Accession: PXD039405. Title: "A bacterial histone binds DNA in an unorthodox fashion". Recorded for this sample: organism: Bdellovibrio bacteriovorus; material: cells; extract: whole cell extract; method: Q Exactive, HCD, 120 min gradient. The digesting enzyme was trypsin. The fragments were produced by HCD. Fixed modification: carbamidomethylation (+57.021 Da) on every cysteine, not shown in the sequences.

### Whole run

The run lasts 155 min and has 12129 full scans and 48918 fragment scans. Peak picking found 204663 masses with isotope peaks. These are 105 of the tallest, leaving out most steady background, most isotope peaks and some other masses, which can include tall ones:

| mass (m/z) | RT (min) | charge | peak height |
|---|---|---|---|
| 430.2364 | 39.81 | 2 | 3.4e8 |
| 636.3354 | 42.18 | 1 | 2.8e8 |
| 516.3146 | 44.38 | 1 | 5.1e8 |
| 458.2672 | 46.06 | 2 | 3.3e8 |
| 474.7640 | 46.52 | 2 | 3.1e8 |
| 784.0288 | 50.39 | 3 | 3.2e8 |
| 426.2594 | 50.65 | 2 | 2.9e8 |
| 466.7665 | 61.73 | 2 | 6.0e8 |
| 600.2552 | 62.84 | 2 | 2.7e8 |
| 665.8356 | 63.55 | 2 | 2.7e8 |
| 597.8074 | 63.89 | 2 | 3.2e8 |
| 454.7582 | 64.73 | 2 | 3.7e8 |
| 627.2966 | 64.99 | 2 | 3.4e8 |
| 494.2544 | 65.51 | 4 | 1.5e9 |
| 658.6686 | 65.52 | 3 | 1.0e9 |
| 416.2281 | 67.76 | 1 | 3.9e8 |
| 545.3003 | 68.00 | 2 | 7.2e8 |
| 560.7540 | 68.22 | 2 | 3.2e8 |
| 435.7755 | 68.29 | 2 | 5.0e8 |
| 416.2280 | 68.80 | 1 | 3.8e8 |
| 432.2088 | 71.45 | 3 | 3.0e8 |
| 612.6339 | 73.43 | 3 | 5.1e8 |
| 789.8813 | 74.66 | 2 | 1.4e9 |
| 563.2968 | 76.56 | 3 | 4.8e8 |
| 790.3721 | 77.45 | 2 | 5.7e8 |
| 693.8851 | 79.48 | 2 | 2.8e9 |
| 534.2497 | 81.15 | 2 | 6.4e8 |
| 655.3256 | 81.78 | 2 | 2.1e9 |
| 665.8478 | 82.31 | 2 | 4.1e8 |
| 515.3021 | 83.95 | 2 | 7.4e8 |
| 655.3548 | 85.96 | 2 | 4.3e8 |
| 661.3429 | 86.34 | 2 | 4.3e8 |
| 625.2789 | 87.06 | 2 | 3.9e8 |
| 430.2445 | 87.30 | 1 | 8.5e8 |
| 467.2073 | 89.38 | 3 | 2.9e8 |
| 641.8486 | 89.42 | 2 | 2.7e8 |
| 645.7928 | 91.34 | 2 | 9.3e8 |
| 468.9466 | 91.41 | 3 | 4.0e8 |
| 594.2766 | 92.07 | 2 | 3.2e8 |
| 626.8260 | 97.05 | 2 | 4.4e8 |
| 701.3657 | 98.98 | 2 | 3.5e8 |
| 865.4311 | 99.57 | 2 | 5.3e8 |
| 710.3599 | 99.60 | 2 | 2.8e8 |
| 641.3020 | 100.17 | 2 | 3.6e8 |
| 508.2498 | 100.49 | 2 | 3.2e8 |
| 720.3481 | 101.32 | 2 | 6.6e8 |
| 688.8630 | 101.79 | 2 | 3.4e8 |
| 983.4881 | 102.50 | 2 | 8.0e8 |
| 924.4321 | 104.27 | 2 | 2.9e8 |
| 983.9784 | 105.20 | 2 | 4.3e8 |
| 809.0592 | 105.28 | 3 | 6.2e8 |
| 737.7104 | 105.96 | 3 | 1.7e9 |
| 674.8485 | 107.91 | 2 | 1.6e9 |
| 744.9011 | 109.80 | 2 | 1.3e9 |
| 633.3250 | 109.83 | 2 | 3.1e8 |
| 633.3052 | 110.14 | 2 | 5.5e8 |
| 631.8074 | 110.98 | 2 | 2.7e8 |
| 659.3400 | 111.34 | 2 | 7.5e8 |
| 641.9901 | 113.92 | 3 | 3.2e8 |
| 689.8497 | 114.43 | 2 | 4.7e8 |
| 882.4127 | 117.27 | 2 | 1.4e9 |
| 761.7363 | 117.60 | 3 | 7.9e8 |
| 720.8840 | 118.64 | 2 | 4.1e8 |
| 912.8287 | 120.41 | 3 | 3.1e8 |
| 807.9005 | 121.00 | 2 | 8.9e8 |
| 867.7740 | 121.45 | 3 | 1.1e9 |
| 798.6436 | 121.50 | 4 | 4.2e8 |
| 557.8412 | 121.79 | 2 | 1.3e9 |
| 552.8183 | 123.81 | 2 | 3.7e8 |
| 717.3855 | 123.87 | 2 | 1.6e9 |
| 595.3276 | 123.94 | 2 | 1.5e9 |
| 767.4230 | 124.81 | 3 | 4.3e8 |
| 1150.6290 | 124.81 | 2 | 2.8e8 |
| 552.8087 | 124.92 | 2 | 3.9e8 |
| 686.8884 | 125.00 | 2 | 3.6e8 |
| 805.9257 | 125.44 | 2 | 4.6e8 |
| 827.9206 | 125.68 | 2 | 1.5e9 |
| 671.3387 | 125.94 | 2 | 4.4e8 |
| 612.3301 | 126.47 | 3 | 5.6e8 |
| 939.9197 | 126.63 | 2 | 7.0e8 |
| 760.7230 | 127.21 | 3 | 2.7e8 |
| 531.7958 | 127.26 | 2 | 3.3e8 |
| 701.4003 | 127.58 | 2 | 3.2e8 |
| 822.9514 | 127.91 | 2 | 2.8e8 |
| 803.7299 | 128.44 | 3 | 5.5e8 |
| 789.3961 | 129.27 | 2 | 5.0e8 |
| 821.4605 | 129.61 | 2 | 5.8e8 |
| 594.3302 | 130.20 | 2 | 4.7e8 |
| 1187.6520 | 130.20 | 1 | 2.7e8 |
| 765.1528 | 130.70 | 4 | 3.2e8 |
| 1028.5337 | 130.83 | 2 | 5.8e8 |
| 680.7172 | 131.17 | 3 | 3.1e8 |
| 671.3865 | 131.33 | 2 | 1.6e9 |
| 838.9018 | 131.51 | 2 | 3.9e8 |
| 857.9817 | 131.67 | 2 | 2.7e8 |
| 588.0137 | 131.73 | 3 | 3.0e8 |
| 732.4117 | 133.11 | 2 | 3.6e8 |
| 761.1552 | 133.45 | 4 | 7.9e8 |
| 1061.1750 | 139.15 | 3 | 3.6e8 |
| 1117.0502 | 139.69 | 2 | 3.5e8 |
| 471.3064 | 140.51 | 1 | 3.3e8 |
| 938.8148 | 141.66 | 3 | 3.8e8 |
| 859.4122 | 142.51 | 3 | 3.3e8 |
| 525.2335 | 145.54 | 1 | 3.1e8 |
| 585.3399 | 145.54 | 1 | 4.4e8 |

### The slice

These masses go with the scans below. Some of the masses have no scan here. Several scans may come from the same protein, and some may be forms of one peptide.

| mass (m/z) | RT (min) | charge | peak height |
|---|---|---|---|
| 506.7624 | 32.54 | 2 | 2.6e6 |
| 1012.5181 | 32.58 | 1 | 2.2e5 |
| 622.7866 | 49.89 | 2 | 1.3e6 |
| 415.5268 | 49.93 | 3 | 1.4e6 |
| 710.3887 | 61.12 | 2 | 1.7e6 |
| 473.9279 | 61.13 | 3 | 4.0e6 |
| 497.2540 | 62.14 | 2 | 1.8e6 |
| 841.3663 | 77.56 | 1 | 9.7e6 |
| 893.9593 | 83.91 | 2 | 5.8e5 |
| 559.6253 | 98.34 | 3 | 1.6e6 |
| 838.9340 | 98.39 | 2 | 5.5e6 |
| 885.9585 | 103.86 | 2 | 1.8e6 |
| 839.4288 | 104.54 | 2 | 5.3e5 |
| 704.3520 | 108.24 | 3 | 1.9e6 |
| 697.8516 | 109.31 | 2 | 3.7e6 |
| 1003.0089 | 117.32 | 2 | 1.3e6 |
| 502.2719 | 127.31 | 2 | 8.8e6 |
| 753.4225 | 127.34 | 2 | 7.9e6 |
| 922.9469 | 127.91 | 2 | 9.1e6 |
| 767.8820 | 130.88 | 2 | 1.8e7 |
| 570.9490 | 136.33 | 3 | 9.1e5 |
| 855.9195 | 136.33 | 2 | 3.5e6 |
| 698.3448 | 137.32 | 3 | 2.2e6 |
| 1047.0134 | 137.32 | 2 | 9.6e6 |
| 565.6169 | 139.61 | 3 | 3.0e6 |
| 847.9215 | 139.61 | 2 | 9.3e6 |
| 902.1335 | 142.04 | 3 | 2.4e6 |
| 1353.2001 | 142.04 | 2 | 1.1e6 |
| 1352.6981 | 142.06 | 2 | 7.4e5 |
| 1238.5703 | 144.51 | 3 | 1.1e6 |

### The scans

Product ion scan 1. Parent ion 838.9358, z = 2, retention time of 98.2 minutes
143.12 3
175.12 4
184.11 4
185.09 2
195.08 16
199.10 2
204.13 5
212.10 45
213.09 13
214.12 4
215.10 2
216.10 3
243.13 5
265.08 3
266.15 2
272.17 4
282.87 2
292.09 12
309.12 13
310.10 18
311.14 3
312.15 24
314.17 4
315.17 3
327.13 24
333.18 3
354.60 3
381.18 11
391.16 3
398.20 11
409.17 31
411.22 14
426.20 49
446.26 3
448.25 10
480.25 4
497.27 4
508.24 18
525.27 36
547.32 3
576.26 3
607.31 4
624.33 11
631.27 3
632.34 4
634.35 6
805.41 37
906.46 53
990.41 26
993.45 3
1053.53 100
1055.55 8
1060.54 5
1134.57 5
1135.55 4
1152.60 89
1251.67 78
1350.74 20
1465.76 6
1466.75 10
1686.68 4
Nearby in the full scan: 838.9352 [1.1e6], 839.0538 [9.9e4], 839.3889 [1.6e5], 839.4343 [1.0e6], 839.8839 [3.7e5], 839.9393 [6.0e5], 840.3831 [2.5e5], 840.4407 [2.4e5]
Putative peptide: NPDVVVFTGNSVSSVR, probability 0.99
Source protein: PhoD-like phosphatase metallophosphatase domain-containing protein (Bd2384, Q6MKK4)
Annotation: 1053.53 [y10] | 1152.60 [y11] | 1251.67 [y12] | 906.46 [y9] | 426.20 [b4] | 212.10 [b2] | 805.41 [y8] | 525.27 [b5] | 409.17 [b4-NH3] | 312.15 [int(PDV)] | 327.13 [b3] | 1350.74 [y13] | 310.10 [b3-NH3] | 508.24 [b5-NH3] | 195.08 [b2-NH3] | 411.22 [int(PDVV)] | 213.09 [int(PD)] | 309.12 [b3-H2O] | 624.33 [b6] | 398.20 [a4] | 448.25 [y4] | 1465.76 [y14] | 634.35 [y6] | 175.12 [y1] | 314.17 [int(DVV)] | 497.27 [a5] | 184.11 [a2] | 607.31 [b6-NH3] | 547.32 [y5] | 215.10 [int(DV)] | 185.09 [int(PD-CO)]

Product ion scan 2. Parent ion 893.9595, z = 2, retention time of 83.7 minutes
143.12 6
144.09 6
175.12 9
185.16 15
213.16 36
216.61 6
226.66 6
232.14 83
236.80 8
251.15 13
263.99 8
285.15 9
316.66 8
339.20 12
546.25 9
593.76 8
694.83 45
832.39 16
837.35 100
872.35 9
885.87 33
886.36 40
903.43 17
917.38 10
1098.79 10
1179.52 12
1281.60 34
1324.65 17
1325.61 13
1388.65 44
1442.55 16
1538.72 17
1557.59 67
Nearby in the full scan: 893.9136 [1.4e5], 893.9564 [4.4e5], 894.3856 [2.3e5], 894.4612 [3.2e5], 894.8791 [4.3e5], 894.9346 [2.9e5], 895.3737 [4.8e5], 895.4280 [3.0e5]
Putative peptide: VIVSPLQM(ox)AANTGGQER, probability 0.90
Source protein: PhoD-like phosphatase metallophosphatase domain-containing protein (Bd2384, Q6MKK4)
Annotation: 694.83 [y13++] | 1388.65 [y13] | 213.16 [b2] | 903.43 [y9] | 1324.65 [y13-CH4SO] | 832.39 [y8] | 185.16 [a2] | 339.20 [int(PLQ)] | 175.12 [y1] | 546.25 [y5]

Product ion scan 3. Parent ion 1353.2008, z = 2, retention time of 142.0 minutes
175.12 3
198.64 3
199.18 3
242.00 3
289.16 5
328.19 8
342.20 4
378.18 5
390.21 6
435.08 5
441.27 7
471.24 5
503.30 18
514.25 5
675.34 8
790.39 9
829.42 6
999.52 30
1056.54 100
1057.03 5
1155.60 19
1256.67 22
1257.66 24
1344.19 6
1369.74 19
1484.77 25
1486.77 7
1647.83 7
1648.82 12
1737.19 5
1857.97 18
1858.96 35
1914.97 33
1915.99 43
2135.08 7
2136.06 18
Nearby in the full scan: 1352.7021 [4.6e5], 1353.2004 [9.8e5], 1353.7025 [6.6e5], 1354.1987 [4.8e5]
Putative peptide: VDLLEGYGPLYDLTVGPLNGDITNR as its M+1 isotope, probability 0.99
Source protein: PhoD-like phosphatase metallophosphatase domain-containing protein (Bd2384, Q6MKK4)
Annotation: 1056.54 [y10] | 1915.99 [b18] | 1858.96 [y17 M+1] | 1914.97 [y18] | 999.52 [y9] | 1484.77 [y14] | 1257.66 [y12 M+1] | 1256.67 [y12] | 1369.74 [y13] | 1155.60 [y11] | 1857.97 [y17] | 503.30 [y4] | 2136.06 [y20 M+1] | 790.39 [b7] | 675.34 [y6] | 328.19 [b3] | 1647.83 [y15] | 2135.08 [y20] | 441.27 [b4] | 390.21 [y3] | 829.42 [b8-H2O] | 1344.19 [parent-NH3++] | 289.16 [y2] | 342.20 [int(DLL)] | 175.12 [y1]

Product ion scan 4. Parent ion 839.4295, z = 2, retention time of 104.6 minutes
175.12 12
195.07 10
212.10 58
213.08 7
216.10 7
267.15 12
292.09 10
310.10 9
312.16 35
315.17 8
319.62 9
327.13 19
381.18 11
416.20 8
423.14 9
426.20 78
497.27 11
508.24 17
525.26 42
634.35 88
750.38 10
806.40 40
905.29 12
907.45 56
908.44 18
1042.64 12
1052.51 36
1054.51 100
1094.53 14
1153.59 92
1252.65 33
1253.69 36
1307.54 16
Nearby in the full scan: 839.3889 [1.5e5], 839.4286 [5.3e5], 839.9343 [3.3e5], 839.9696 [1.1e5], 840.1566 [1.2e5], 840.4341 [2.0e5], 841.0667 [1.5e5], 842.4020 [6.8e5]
Relative to scan 1, the neutral mass is about 0.99 Da heavier. The peaks in common include that scan's b2, b3, b4, b5, y1 and y6. Moved by the same mass: scan 1's y8 to 806.40, y9 to 907.45, y10 to 1054.51, y11 to 1153.59, y12 to 1252.65.
Putative peptide: NPDVVVFTGN(deam)SVSSVR, probability 0.98
Source protein: PhoD-like phosphatase metallophosphatase domain-containing protein (Bd2384, Q6MKK4)
Annotation: 1054.51 [y10] | 1153.59 [y11] | 634.35 [y6] | 426.20 [b4] | 212.10 [b2] | 907.45 [y9] | 525.26 [b5] | 806.40 [y8] | 312.16 [int(PDV)] | 1252.65 [y12] | 327.13 [b3] | 508.24 [b5-NH3] | 175.12 [y1] | 497.27 [a5] | 195.07 [b2-NH3] | 310.10 [b3-NH3]

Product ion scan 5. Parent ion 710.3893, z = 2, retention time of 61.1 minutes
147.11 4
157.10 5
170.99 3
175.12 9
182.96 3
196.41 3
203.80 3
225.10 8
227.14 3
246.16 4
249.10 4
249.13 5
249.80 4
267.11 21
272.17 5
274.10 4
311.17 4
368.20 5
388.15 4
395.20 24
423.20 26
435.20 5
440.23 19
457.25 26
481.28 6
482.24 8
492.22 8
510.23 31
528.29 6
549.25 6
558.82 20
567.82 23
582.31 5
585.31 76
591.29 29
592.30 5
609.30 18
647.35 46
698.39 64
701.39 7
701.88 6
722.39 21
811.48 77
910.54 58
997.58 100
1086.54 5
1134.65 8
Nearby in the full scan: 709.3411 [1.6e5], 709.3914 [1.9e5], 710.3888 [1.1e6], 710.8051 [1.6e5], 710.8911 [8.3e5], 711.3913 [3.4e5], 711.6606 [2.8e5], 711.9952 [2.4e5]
Putative peptide: GVEHSVILGAPGQR, probability 0.99
Source protein: PhoD-like phosphatase metallophosphatase domain-containing protein (Bd2384, Q6MKK4)
Annotation: 997.58 [y10] | 811.48 [y8] | 585.31 [y6] | 698.39 [y7] | 910.54 [y9] | 510.23 [b5] | 591.29 [b6-H2O] | 457.25 [y4] | 423.20 [b4] | 395.20 [a4] | 567.82 [y11++] | 267.11 [int(EH)] | 722.39 [b7] | 558.82 [y11-H2O++] | 440.23 [y4-NH3] | 609.30 [b6] | 175.12 [y1] | 492.22 [b5-H2O] | 225.10 [int(HS)] | 1134.65 [y11] | 482.24 [a5] | 701.39 [parent-H2O++] | 701.88 [parent-NH3++] | 528.29 [y5] | 157.10 [b2] | 249.10 [int(EH-H2O)]

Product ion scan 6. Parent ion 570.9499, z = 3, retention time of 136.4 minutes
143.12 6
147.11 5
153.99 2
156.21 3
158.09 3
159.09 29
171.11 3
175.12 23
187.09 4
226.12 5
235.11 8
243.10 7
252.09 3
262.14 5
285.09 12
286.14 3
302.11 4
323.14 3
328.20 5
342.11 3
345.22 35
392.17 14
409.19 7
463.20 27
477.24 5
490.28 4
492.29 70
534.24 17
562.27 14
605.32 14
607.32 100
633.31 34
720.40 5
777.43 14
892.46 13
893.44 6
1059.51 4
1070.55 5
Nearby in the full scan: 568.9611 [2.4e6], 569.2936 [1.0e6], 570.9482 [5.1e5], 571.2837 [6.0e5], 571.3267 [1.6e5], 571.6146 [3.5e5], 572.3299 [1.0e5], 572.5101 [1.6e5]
Putative peptide: APFM(ox)AVWDGLDFGLR, probability 0.99
Source protein: PhoD-like phosphatase metallophosphatase domain-containing protein (Bd2384, Q6MKK4)
Annotation: 607.32 [y5] | 492.29 [y4] | 345.22 [y3] | 633.31 [b6] | 159.09 [Imm-W] | 463.20 [b4] | 175.12 [y1] | 534.24 [b5] | 777.43 [y7] | 392.17 [int(PFM(ox))] | 562.27 [int(PFM(ox)AV)] | 605.32 [a6] | 892.46 [y8] | 143.12 [int(AV-CO)] | 720.40 [y6] | 328.20 [y3-NH3] | 302.11 [int(WD)] | 171.11 [int(AV)] | 158.09 [y1-NH3] | 286.14 [int(DGL)]

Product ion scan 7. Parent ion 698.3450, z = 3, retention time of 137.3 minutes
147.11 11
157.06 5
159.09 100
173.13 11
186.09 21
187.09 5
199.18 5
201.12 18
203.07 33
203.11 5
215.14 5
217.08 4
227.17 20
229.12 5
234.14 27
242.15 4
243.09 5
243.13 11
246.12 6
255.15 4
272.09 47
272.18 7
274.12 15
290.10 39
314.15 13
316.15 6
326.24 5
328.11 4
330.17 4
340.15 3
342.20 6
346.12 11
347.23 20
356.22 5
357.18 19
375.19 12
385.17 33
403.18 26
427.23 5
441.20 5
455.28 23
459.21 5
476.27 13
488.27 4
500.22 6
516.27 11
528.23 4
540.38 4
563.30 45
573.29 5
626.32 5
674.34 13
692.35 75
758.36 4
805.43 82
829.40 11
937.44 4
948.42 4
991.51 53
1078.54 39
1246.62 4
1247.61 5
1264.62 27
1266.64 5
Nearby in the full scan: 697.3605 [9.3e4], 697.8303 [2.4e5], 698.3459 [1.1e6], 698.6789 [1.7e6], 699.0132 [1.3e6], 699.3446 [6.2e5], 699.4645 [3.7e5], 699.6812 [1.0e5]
Putative peptide: SDSLLGAGQWSWLESELSK, probability 0.99
Source protein: PhoD-like phosphatase metallophosphatase domain-containing protein (Bd2384, Q6MKK4)
Annotation: 159.09 [Imm-W] | 805.43 [y7] | 692.35 [y6] | 991.51 [y8] | 272.09 [b3-H2O] | 563.30 [y5] | 1078.54 [y9] | 290.10 [b3] | 203.07 [b2] | 385.17 [b4-H2O] | 234.14 [y2] | 1264.62 [y10] | 403.18 [b4] | 186.09 [int(GQ)] | 347.23 [y3] | 227.17 [int(LL)] | 201.12 [int(SL)] | 274.12 [int(WS)] | 674.34 [y6-H2O] | 476.27 [y4] | 314.15 [int(GAGQ)] | 375.19 [a4] | 173.13 [int(SL-CO)] | 516.27 [b5] | 829.40 [b9] | 243.13 [int(LE)] | 346.12 [int(ESE)] | 147.11 [y1] | 316.15 [int(DSL)] | 246.12 [int(WS-CO)] | 573.29 [b6] | 199.18 [int(LL-CO)] | 1247.61 [y10-H2O M+1] | 459.21 [int(LESE)] | 215.14 [int(LE-CO)] | 626.32 [b7-H2O] | 330.17 [int(LES)] | 488.27 [a5] | 328.11 [int(ESE-H2O)] | 217.08 [int(ES)] | 1246.62 [y10-H2O] | 242.15 [int(LGA)]

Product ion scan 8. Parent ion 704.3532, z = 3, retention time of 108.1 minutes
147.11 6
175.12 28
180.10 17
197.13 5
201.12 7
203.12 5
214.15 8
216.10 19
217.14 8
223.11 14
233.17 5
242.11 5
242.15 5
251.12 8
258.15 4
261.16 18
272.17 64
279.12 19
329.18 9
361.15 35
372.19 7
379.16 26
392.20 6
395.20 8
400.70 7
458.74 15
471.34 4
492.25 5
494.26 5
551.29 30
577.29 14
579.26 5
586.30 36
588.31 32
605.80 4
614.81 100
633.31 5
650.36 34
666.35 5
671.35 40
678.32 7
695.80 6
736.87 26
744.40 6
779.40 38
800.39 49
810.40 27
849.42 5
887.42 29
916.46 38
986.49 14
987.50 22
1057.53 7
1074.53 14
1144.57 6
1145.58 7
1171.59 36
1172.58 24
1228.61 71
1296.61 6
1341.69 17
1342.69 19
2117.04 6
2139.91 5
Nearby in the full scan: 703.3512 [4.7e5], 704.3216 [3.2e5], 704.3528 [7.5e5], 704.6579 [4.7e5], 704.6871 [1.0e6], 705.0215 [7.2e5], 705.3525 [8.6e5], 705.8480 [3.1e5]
Putative peptide: YSQIFMIGPSAHEVGVGYR, probability 0.99
Source protein: Fe(3+) dicitrate transport protein FecA (fecA, P13036, Escherichia coli)
Annotation: 614.81 [y12++] | 1228.61 [y12] | 800.39 [b15-H2O++] | 671.35 [y13++] | 779.40 [y7] | 916.46 [y8] | 586.30 [y11++] | 1171.59 [y11] | 361.15 [b3-H2O] | 650.36 [y6] | 551.29 [y5] | 175.12 [y1] | 810.40 [y15++] | 736.87 [y14++] | 379.16 [b3] | 987.50 [y9] | 279.12 [int(FM)] | 1342.69 [y13 M+1] | 216.10 [int(SQ)] | 261.16 [int(IF)] | 1341.69 [y13] | 458.74 [y8++] | 577.29 [y11-H2O++] | 1074.53 [y10] | 223.11 [a2] | 329.18 [int(SQI)] | 395.20 [y3] | 251.12 [int(FM-CO)] | 214.15 [int(QI-CO)] | 392.20 [int(IFM)] | 242.15 [int(QI)] | 233.17 [int(IF-CO)] | 492.25 [b4] | 242.11 [int(GPS)] | 494.26 [y9++] | 605.80 [y12-H2O++]

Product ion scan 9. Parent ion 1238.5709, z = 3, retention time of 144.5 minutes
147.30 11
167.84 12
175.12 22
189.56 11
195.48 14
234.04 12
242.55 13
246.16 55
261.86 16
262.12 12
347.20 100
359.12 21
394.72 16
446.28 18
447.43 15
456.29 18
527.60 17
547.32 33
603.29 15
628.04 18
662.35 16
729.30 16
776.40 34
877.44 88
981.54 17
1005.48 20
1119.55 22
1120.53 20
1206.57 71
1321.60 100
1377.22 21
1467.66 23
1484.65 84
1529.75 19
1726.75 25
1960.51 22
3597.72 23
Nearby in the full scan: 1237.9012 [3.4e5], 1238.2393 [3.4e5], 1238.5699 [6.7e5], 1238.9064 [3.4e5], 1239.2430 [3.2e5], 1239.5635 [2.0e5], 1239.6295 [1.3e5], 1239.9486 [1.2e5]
Putative peptide: YDDGALTAEMGLFLINFNNQYDSNQTNDTVTAR as its M+2 isotope, probability 0.85
Source protein: Fe(3+) dicitrate transport protein FecA (fecA, P13036, Escherichia coli)
Annotation: 347.20 [y3] | 1321.60 [y12] | 877.44 [y8] | 1484.65 [y13] | 1206.57 [y11] | 246.16 [y2] | 776.40 [y7] | 547.32 [y5] | 1726.75 [y15] | 1467.66 [y13-NH3] | 1119.55 [y10] | 175.12 [y1] | 359.12 [int(DDGA)] | 1005.48 [y9] | 446.28 [y4] | 662.35 [y6] | 262.12 [int(NF)]

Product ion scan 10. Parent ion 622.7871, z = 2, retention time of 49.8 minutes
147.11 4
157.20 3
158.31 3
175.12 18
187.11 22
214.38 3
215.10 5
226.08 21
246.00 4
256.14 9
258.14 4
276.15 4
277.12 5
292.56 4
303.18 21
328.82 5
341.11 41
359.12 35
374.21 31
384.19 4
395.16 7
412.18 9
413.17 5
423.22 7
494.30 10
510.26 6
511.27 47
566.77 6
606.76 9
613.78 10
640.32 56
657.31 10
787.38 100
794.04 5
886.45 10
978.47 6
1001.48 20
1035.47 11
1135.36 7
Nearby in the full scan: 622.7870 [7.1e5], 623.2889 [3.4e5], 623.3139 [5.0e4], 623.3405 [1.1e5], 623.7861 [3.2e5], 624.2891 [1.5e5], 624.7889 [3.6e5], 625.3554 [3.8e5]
Putative peptide: ENDVFEHAGAR, probability 0.99
Source protein: Fe(3+) dicitrate transport protein FecA (fecA, P13036, Escherichia coli)
Annotation: 787.38 [y7] | 640.32 [y6] | 511.27 [y5] | 341.11 [b3-H2O] | 359.12 [b3] | 374.21 [y4] | 187.11 [int(DV-CO)] | 303.18 [y3] | 226.08 [b2-H2O] | 1001.48 [y9] | 175.12 [y1] | 613.78 [parent-H2O++] | 886.45 [y8] | 256.14 [y5++] | 277.12 [int(FE)] | 215.10 [int(DV)]

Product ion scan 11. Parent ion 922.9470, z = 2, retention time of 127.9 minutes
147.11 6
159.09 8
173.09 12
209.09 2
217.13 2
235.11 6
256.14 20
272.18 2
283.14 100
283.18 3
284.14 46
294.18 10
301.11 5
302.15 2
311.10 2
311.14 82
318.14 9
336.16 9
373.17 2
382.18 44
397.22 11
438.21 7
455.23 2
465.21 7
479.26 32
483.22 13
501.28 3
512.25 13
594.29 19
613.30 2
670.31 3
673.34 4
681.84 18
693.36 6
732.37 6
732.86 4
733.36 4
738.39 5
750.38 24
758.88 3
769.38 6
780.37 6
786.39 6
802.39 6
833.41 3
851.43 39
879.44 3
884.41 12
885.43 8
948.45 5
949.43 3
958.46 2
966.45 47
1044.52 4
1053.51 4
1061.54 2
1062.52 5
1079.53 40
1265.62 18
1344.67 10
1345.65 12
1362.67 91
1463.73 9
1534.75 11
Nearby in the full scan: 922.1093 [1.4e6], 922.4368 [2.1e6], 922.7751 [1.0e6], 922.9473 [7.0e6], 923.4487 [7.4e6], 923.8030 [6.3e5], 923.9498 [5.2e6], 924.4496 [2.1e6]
Putative peptide: FYATPWLDTGVDGQFK, probability 0.99
Source protein: PhoD-like phosphatase metallophosphatase domain-containing protein (Bd2384, Q6MKK4)
Annotation: 283.14 [a2] | 1362.67 [y12] | 311.14 [b2] | 966.45 [y9] | 284.14 [int(PW)] | 382.18 [b3] | 1079.53 [y10] | 851.43 [y8] | 479.26 [y4] | 750.38 [y7] | 256.14 [int(PW-CO)] | 594.29 [y5] | 681.84 [y12++] | 1265.62 [y11] | 483.22 [b4] | 512.25 [int(PWLD)] | 173.09 [int(AT)] | 1345.65 [y12-NH3] | 397.22 [int(PWL)] | 1534.75 [y14] | 1344.67 [y12-H2O] | 294.18 [y2] | 318.14 [int(YAT-H2O)] | 336.16 [int(YAT)] | 1463.73 [y13] | 159.09 [Imm-W] | 465.21 [b4-H2O] | 693.36 [y6] | 732.37 [y13++] | 147.11 [y1] | 235.11 [int(YA)] | 948.45 [y9-H2O] | 301.11 [int(DGQ)] | 949.43 [y9-NH3] | 670.31 [int(PWLDTG)] | 758.88 [y14-H2O++] | 879.44 [b7] | 833.41 [y8-H2O] | 613.30 [int(PWLDT)] | 455.23 [a4] | 373.17 [int(DTGV)]

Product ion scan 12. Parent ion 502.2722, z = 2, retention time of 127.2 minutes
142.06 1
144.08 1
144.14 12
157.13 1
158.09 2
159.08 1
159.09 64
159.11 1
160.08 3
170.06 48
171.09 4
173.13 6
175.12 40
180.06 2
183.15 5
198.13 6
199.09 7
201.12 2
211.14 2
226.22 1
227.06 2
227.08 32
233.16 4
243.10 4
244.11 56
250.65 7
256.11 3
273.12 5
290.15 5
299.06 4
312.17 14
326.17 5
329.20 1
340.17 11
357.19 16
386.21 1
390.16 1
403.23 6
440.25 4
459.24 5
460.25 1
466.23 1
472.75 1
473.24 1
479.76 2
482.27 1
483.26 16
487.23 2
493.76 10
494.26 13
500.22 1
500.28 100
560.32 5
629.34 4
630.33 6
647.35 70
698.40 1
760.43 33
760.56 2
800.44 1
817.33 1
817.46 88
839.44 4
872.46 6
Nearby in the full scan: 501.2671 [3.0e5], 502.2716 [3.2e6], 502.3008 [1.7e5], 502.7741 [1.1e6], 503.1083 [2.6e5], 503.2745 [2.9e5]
Putative peptide: WGLFPLDR, probability 0.99
Source protein: PhoD-like phosphatase metallophosphatase domain-containing protein (Bd2384, Q6MKK4)
Annotation: 500.28 [y4] | 817.46 [y7] | 647.35 [y5] | 159.09 [Imm-W] | 244.11 [b2] | 175.12 [y1] | 760.43 [y6] | 483.26 [y4-NH3] | 357.19 [b3] | 493.76 [parent-NH3++] | 250.65 [y4++] | 630.33 [y5-NH3] | 403.23 [y3] | 326.17 [int(PLD)] | 290.15 [y2] | 183.15 [int(PL-CO)] | 273.12 [y2-NH3] | 629.34 [y5-H2O] | 211.14 [int(PL)] | 158.09 [y1-NH3] | 800.44 [y7-NH3] | 386.21 [y3-NH3] | 329.20 [a3] | 482.27 [y4-H2O]

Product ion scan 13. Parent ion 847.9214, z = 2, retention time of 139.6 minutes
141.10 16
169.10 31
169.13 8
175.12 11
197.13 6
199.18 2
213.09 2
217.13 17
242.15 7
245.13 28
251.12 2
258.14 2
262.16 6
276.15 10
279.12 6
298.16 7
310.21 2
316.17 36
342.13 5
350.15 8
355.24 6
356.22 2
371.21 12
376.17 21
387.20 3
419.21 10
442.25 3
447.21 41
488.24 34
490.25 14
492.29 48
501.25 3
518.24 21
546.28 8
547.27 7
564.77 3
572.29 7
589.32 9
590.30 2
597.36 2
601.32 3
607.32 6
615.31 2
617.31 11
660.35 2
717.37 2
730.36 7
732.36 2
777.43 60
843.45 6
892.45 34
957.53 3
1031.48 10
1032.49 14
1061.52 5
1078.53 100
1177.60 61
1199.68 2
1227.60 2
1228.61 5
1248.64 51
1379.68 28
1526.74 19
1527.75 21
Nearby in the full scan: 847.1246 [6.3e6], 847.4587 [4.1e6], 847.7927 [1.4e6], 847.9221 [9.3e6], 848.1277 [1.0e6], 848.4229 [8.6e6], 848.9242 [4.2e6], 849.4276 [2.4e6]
Compared with scan 6, the neutral mass is about 16.00 Da lighter. Shared peaks include scan 6's y1, y4, y5, y7 and y8. Shifted by that mass: scan 6's b4 to 447.21, b5 to 518.24, b6 to 617.31.
Putative peptide: APFMAVWDGLDFGLR, probability 0.99
Source protein: PhoD-like phosphatase metallophosphatase domain-containing protein (Bd2384, Q6MKK4)
Annotation: 1078.53 [y9] | 1177.60 [y10] | 777.43 [y7] | 1248.64 [y11] | 492.29 [y4] | 447.21 [b4] | 316.17 [b3] | 892.45 [y8] | 169.10 [b2] | 245.13 [int(PF)] | 1379.68 [y12] | 376.17 [int(PFM)] | 518.24 [b5] | 1527.75 [y13 M+1] | 1526.74 [y13] | 217.13 [int(PF-CO)] | 141.10 [a2] | 490.25 [a5] | 175.12 [y1] | 617.31 [b6] | 419.21 [a4] | 589.32 [a6] | 350.15 [int(FMA)] | 546.28 [int(PFMAV)] | 298.16 [b3-H2O] | 607.32 [y5] | 279.12 [int(FM)] | 251.12 [int(FM-CO)]
Likely interfering peptide: IASGAM(ox)LGADQPVILQLLEIPDEK (3+), giving 276.15 [y2] | 488.24 [y4] | 601.32 [y5] | 730.36 [y6] | 843.45 [y7] | 1031.48 [b11] | 1227.60 [b13]

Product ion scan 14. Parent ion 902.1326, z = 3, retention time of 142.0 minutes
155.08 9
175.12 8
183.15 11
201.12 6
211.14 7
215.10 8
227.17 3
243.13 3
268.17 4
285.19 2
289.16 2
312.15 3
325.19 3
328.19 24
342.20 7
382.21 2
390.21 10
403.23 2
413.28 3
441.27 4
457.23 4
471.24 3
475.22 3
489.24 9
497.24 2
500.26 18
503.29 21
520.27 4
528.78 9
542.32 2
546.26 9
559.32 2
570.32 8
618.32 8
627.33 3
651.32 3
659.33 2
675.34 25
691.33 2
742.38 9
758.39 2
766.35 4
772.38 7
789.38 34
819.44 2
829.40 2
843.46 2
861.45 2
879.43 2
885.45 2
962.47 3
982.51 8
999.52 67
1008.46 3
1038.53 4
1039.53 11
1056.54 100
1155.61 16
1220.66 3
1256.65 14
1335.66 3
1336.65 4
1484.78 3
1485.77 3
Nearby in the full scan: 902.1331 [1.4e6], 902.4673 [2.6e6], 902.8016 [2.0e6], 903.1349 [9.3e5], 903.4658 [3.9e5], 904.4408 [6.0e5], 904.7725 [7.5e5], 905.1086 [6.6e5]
Putative peptide: VDLLEGYGPLYDLTVGPLNGDITNR, probability 0.99
Source protein: PhoD-like phosphatase metallophosphatase domain-containing protein (Bd2384, Q6MKK4)
Annotation: 1056.54 [y10] | 999.52 [y9] | 789.38 [y7] | 675.34 [y6] | 328.19 [b3] | 503.29 [y4] | 500.26 [y9++] | 1155.61 [y11] | 1256.65 [y12] | 1039.53 [y19++] | 183.15 [int(PL-CO)] | 390.21 [y3] | 155.08 [int(GP)] | 489.24 [int(PLYD)] | 528.78 [y10++] | 570.32 [b5] | 618.32 [y5] | 215.10 [b2] | 175.12 [y1] | 342.20 [int(DLL)] | 772.38 [b7-H2O] | 211.14 [int(PL)] | 201.12 [int(TV)] | 268.17 [int(GPL)] | 441.27 [b4] | 1038.53 [y10-H2O] | 1485.77 [y14 M+1] | 1335.66 [b12] | 243.13 [int(LE)] | 325.19 [int(PLN)] | 1484.78 [y14] | 471.24 [int(DLLE)] | 227.17 [int(LL)] | 627.33 [b6] | 413.28 [a4] | 542.32 [a5] | 289.16 [y2] | 382.21 [int(GPLN)] | 885.45 [y8-NH3] | 829.40 [b8-H2O]

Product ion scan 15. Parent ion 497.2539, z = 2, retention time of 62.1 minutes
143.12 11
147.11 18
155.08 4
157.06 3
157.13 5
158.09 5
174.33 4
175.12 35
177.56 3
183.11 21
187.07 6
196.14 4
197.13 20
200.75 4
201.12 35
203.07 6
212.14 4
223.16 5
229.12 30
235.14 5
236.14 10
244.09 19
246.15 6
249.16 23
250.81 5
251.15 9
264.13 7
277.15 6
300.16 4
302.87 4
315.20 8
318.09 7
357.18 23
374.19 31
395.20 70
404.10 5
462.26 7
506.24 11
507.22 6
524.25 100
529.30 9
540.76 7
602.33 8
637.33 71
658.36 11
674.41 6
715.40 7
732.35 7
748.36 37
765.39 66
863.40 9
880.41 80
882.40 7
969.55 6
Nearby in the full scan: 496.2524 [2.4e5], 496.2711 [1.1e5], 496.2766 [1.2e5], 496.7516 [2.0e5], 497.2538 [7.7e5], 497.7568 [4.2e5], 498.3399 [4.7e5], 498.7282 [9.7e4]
Putative peptide: LDQIEGYR, probability 0.99
Source protein: PhoD-like phosphatase metallophosphatase domain-containing protein (Bd2384, Q6MKK4)
Annotation: 524.25 [y4] | 880.41 [y7] | 637.33 [y5] | 395.20 [y3] | 765.39 [y6] | 748.36 [y6-NH3] | 201.12 [a2] | 175.12 [y1] | 374.19 [y6-H2O++] | 229.12 [b2] | 357.18 [b3] | 244.09 [int(DQ)] | 506.24 [y4-H2O] | 187.07 [int(EG)] | 158.09 [y1-NH3] | 300.16 [int(IEG)]

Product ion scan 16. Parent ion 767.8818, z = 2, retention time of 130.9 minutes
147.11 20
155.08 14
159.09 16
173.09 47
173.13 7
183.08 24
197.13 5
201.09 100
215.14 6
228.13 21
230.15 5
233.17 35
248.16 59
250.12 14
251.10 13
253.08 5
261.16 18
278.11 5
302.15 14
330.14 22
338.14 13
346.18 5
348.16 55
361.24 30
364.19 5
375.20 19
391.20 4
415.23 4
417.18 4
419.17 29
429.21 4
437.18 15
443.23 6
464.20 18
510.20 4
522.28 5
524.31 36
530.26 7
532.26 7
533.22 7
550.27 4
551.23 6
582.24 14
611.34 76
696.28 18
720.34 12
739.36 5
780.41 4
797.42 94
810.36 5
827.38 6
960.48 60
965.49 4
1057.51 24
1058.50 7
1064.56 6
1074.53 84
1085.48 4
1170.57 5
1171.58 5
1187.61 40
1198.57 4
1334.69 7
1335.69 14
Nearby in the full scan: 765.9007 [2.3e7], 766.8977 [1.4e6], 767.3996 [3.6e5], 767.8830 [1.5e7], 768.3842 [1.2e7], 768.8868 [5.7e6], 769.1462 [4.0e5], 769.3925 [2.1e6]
Putative peptide: EAFLNYWSYITK, probability 0.99
Source protein: PhoD-like phosphatase metallophosphatase domain-containing protein (Bd2384, Q6MKK4)
Annotation: 201.09 [b2] | 797.42 [y6] | 1074.53 [y8] | 611.34 [y5] | 960.48 [y7] | 248.16 [y2] | 348.16 [b3] | 173.09 [a2] | 1187.61 [y9] | 524.31 [y4] | 233.17 [int(FL-CO)] | 361.24 [y3] | 419.17 [int(YWS-H2O)] | 183.08 [b2-H2O] | 330.14 [b3-H2O] | 228.13 [int(LN)] | 147.11 [y1] | 375.20 [int(FLN)] | 464.20 [int(NYW)] | 261.16 [int(FL)] | 159.09 [Imm-W] | 437.18 [int(YWS)] | 250.12 [int(NY-CO)] | 251.10 [int(SY)] | 551.23 [int(NYWS)] | 443.23 [b4-H2O] | 215.14 [int(IT)] | 364.19 [int(SYI)] | 197.13 [int(IT-H2O)] | 230.15 [y2-H2O] | 278.11 [int(NY)] | 346.18 [int(SYI-H2O)] | 550.27 [int(WSYI)] | 391.20 [int(LNY)]

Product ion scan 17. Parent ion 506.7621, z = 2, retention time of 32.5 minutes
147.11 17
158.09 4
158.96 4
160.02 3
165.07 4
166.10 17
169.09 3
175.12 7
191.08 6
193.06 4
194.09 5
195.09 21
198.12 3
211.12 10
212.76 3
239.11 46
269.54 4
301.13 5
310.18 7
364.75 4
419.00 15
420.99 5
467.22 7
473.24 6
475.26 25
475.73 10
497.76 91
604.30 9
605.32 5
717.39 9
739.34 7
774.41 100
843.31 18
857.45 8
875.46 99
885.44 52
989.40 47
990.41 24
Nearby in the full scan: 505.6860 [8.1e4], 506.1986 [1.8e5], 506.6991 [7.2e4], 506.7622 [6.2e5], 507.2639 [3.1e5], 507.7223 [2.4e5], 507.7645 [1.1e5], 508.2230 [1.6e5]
Putative peptide: HTGLETQAR, probability 0.99
Source protein: Fe(3+) dicitrate transport protein FecA (fecA, P13036, Escherichia coli)
Annotation: 774.41 [y7] | 875.46 [y8] | 497.76 [parent-H2O++] | 239.11 [b2] | 475.26 [y4] | 211.12 [a2] | 604.30 [y5] | 717.39 [y6] | 857.45 [y8-H2O] | 175.12 [y1] | 158.09 [y1-NH3]

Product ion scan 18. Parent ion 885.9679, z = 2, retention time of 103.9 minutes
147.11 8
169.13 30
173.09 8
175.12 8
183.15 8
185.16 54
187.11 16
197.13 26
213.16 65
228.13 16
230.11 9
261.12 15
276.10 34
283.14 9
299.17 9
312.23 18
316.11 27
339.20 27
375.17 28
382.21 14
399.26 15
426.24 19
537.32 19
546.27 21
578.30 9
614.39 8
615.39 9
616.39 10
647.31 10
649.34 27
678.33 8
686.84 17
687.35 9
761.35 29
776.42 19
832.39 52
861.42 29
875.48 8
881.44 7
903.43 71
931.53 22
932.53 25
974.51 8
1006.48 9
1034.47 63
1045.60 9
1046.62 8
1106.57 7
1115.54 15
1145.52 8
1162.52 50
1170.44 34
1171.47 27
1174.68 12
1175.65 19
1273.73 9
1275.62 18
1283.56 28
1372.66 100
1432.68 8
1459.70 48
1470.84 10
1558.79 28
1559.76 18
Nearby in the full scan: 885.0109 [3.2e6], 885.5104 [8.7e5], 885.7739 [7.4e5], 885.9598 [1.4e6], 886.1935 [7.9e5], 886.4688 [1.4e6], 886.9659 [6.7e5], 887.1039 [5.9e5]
Compared with scan 2, the neutral mass is about 15.98 Da lighter. Recurring here: scan 2's b2, y1, y5, y8 and y9. Moved by the same mass, divided by the ion's charge: scan 2's y13 to 1372.66, y13++ to 686.84.
Putative peptide: VIVSPLQMAANTGGQER, probability 0.90
Source protein: PhoD-like phosphatase metallophosphatase domain-containing protein (Bd2384, Q6MKK4)
Annotation: 1372.66 [y13] | 903.43 [y9] | 213.16 [b2] | 1034.47 [y10] | 185.16 [a2] | 832.39 [y8] | 1162.52 [y11] | 1459.70 [y14] | 761.35 [y7] | 339.20 [int(PLQ)] | 546.27 [y5] | 426.24 [int(SPLQ)] | 1275.62 [y12] | 312.23 [b3] | 686.84 [y13++] | 187.11 [int(VS)] | 399.26 [b4] | 647.31 [y6] | 175.12 [y1] | 678.33 [y13-NH3++]

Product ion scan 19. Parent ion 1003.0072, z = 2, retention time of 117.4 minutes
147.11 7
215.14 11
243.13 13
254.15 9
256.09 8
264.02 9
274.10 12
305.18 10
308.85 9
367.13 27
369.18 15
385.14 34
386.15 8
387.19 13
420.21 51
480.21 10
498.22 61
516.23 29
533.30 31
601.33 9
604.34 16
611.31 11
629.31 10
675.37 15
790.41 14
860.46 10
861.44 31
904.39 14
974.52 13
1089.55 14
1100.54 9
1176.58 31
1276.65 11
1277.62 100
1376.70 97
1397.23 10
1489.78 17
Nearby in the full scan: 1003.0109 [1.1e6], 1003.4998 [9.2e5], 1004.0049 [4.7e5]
Putative peptide: none found

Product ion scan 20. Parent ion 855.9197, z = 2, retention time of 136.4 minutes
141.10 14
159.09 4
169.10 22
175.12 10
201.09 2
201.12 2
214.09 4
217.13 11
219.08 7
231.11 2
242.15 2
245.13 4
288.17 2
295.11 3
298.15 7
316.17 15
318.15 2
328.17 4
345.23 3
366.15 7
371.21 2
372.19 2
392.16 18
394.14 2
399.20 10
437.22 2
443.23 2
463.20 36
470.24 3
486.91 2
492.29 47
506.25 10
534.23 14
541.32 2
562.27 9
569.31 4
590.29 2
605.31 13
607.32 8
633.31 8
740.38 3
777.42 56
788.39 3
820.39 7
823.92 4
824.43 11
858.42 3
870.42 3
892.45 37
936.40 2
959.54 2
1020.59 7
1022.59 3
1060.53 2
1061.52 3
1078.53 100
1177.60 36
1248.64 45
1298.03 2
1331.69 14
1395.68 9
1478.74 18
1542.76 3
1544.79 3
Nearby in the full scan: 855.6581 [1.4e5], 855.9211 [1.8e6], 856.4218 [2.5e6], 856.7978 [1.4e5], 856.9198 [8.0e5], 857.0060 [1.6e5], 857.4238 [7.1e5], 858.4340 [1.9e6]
Same neutral mass as scan 6, in a different charge state and at about the same time. The peaks in common include that scan's b4, b6, y1, y3, y4, y5, y7 and y8.
Putative peptide: APFM(ox)AVWDGLDFGLR, probability 0.99
Source protein: PhoD-like phosphatase metallophosphatase domain-containing protein (Bd2384, Q6MKK4)
Annotation: 1078.53 [y9] | 777.42 [y7] | 492.29 [y4] | 1248.64 [y11] | 892.45 [y8] | 463.20 [b4] | 1177.60 [y10] | 169.10 [b2] | 392.16 [int(PFM(ox))] | 1478.74 [y13-CH4SO] | 316.17 [b3] | 141.10 [a2] | 605.31 [a6] | 217.13 [int(PF-CO)] | 175.12 [y1] | 399.20 [b4-CH4SO] | 1395.68 [y12] | 562.27 [int(PFM(ox)AV)] | 607.32 [y5] | 633.31 [b6] | 820.39 [y14++] | 219.08 [int(M(ox)A)] | 298.15 [b3-H2O] | 366.15 [int(FM(ox)A)] | 245.13 [int(PF)] | 569.31 [b6-CH4SO] | 823.92 [parent-CH4SO++] | 159.09 [Imm-W] | 345.23 [y3] | 1542.76 [y13] | 470.24 [b5-CH4SO] | 295.11 [int(FM(ox))] | 870.42 [b8-CH4SO] | 590.29 [y5-NH3] | 318.15 [int(M(ox)AV)] | 288.17 [a3]

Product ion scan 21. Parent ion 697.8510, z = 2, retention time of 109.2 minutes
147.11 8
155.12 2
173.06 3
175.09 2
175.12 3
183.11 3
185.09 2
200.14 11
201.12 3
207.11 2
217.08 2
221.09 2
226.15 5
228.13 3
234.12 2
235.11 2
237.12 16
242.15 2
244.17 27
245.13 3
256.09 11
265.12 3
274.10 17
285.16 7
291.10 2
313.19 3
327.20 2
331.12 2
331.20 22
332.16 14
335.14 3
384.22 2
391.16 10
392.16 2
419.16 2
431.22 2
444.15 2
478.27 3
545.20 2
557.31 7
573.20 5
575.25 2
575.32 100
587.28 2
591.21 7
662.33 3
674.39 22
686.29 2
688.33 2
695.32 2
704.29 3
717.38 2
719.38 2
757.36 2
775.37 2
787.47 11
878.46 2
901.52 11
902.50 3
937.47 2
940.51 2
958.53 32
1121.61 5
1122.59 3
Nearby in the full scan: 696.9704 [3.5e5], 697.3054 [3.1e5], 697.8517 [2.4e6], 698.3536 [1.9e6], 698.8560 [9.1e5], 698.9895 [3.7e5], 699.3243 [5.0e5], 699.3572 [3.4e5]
Putative peptide: GDTYGNLVPFSPK, probability 0.99
Source protein: Fe(3+) dicitrate transport protein FecA (fecA, P13036, Escherichia coli)
Annotation: 575.32 [y5] | 958.53 [y9] | 244.17 [y2] | 331.20 [y3] | 674.39 [y6] | 274.10 [b3] | 237.12 [int(TY-CO)] | 332.16 [int(PFS)] | 787.47 [y7] | 256.09 [b3-H2O] | 200.14 [int(NL-CO)] | 901.52 [y8] | 147.11 [y1] | 285.16 [int(GNL)] | 557.31 [y5-H2O] | 591.21 [b6-NH3] | 1121.61 [y10] | 226.15 [y2-H2O] | 265.12 [int(TY)] | 478.27 [y4] | 704.29 [b7-NH3] | 335.14 [int(YGN)] | 245.13 [int(PF)] | 228.13 [int(NL)] | 173.06 [b2] | 313.19 [y3-H2O] | 384.22 [int(GNLV)] | 217.08 [int(DT)] | 419.16 [b4-H2O] | 221.09 [int(YG)] | 185.09 [int(SP)] | 327.20 [int(NLV)] | 207.11 [int(FS-CO)] | 235.11 [int(FS)]

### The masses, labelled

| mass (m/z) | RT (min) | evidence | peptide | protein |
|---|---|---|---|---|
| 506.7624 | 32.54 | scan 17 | HTGLETQAR | fecA |
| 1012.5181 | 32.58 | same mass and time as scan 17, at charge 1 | HTGLETQAR | fecA |
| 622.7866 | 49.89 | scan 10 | ENDVFEHAGAR | fecA |
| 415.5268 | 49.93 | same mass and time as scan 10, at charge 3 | ENDVFEHAGAR | fecA |
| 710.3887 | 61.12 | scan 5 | GVEHSVILGAPGQR | PhoD-like phosphatase metallophosphatase domain-containing protein (Q6MKK4) |
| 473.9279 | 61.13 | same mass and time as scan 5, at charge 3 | GVEHSVILGAPGQR | PhoD-like phosphatase metallophosphatase domain-containing protein (Q6MKK4) |
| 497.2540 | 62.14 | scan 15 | LDQIEGYR | PhoD-like phosphatase metallophosphatase domain-containing protein (Q6MKK4) |
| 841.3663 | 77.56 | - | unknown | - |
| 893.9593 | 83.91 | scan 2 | VIVSPLQM(ox)AANTGGQER | PhoD-like phosphatase metallophosphatase domain-containing protein (Q6MKK4) |
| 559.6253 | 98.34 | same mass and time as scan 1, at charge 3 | NPDVVVFTGNSVSSVR | PhoD-like phosphatase metallophosphatase domain-containing protein (Q6MKK4) |
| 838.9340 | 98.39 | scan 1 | NPDVVVFTGNSVSSVR | PhoD-like phosphatase metallophosphatase domain-containing protein (Q6MKK4) |
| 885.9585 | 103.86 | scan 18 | VIVSPLQMAANTGGQER | PhoD-like phosphatase metallophosphatase domain-containing protein (Q6MKK4) |
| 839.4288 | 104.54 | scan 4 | NPDVVVFTGN(deam)SVSSVR | PhoD-like phosphatase metallophosphatase domain-containing protein (Q6MKK4) |
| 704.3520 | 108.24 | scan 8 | YSQIFMIGPSAHEVGVGYR | fecA |
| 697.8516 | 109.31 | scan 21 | GDTYGNLVPFSPK | fecA |
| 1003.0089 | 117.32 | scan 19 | unknown | - |
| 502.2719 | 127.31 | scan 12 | WGLFPLDR | PhoD-like phosphatase metallophosphatase domain-containing protein (Q6MKK4) |
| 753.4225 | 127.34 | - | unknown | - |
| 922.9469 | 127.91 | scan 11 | FYATPWLDTGVDGQFK | PhoD-like phosphatase metallophosphatase domain-containing protein (Q6MKK4) |
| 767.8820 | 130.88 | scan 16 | EAFLNYWSYITK | PhoD-like phosphatase metallophosphatase domain-containing protein (Q6MKK4) |
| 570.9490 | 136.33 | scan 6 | APFM(ox)AVWDGLDFGLR | PhoD-like phosphatase metallophosphatase domain-containing protein (Q6MKK4) |
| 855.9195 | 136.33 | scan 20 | APFM(ox)AVWDGLDFGLR | PhoD-like phosphatase metallophosphatase domain-containing protein (Q6MKK4) |
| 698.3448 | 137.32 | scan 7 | SDSLLGAGQWSWLESELSK | PhoD-like phosphatase metallophosphatase domain-containing protein (Q6MKK4) |
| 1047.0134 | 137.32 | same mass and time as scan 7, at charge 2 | SDSLLGAGQWSWLESELSK | PhoD-like phosphatase metallophosphatase domain-containing protein (Q6MKK4) |
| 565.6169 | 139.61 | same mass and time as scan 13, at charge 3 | APFMAVWDGLDFGLR | PhoD-like phosphatase metallophosphatase domain-containing protein (Q6MKK4) |
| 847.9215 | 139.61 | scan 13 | APFMAVWDGLDFGLR | PhoD-like phosphatase metallophosphatase domain-containing protein (Q6MKK4) |
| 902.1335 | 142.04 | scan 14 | VDLLEGYGPLYDLTVGPLNGDITNR | PhoD-like phosphatase metallophosphatase domain-containing protein (Q6MKK4) |
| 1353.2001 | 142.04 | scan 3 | VDLLEGYGPLYDLTVGPLNGDITNR as its M+1 isotope | PhoD-like phosphatase metallophosphatase domain-containing protein (Q6MKK4) |
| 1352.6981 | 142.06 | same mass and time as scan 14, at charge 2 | VDLLEGYGPLYDLTVGPLNGDITNR | PhoD-like phosphatase metallophosphatase domain-containing protein (Q6MKK4) |
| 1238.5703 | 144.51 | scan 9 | YDDGALTAEMGLFLINFNNQYDSNQTNDTVTAR as its M+2 isotope | fecA |

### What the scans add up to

- Scans 1, 2, 3, 4, 5, 6, 7, 11, 12, 13, 14, 15, 16, 18 and 20: 10 peptides of PhoD-like phosphatase metallophosphatase domain-containing protein (Bd2384, Q6MKK4). These scans cover residues 86-101, 114-121, 127-141, 155-166, 174-187, 197-212, 218-236, 242-266 and 296-320 of its 367 residues.
- Scans 8, 9, 10, 17 and 21: 5 peptides of Fe(3+) dicitrate transport protein FecA (fecA, P13036, Escherichia coli). These scans cover residues 127-137, 424-442, 579-611, 616-624 and 654-666 of its 774 residues.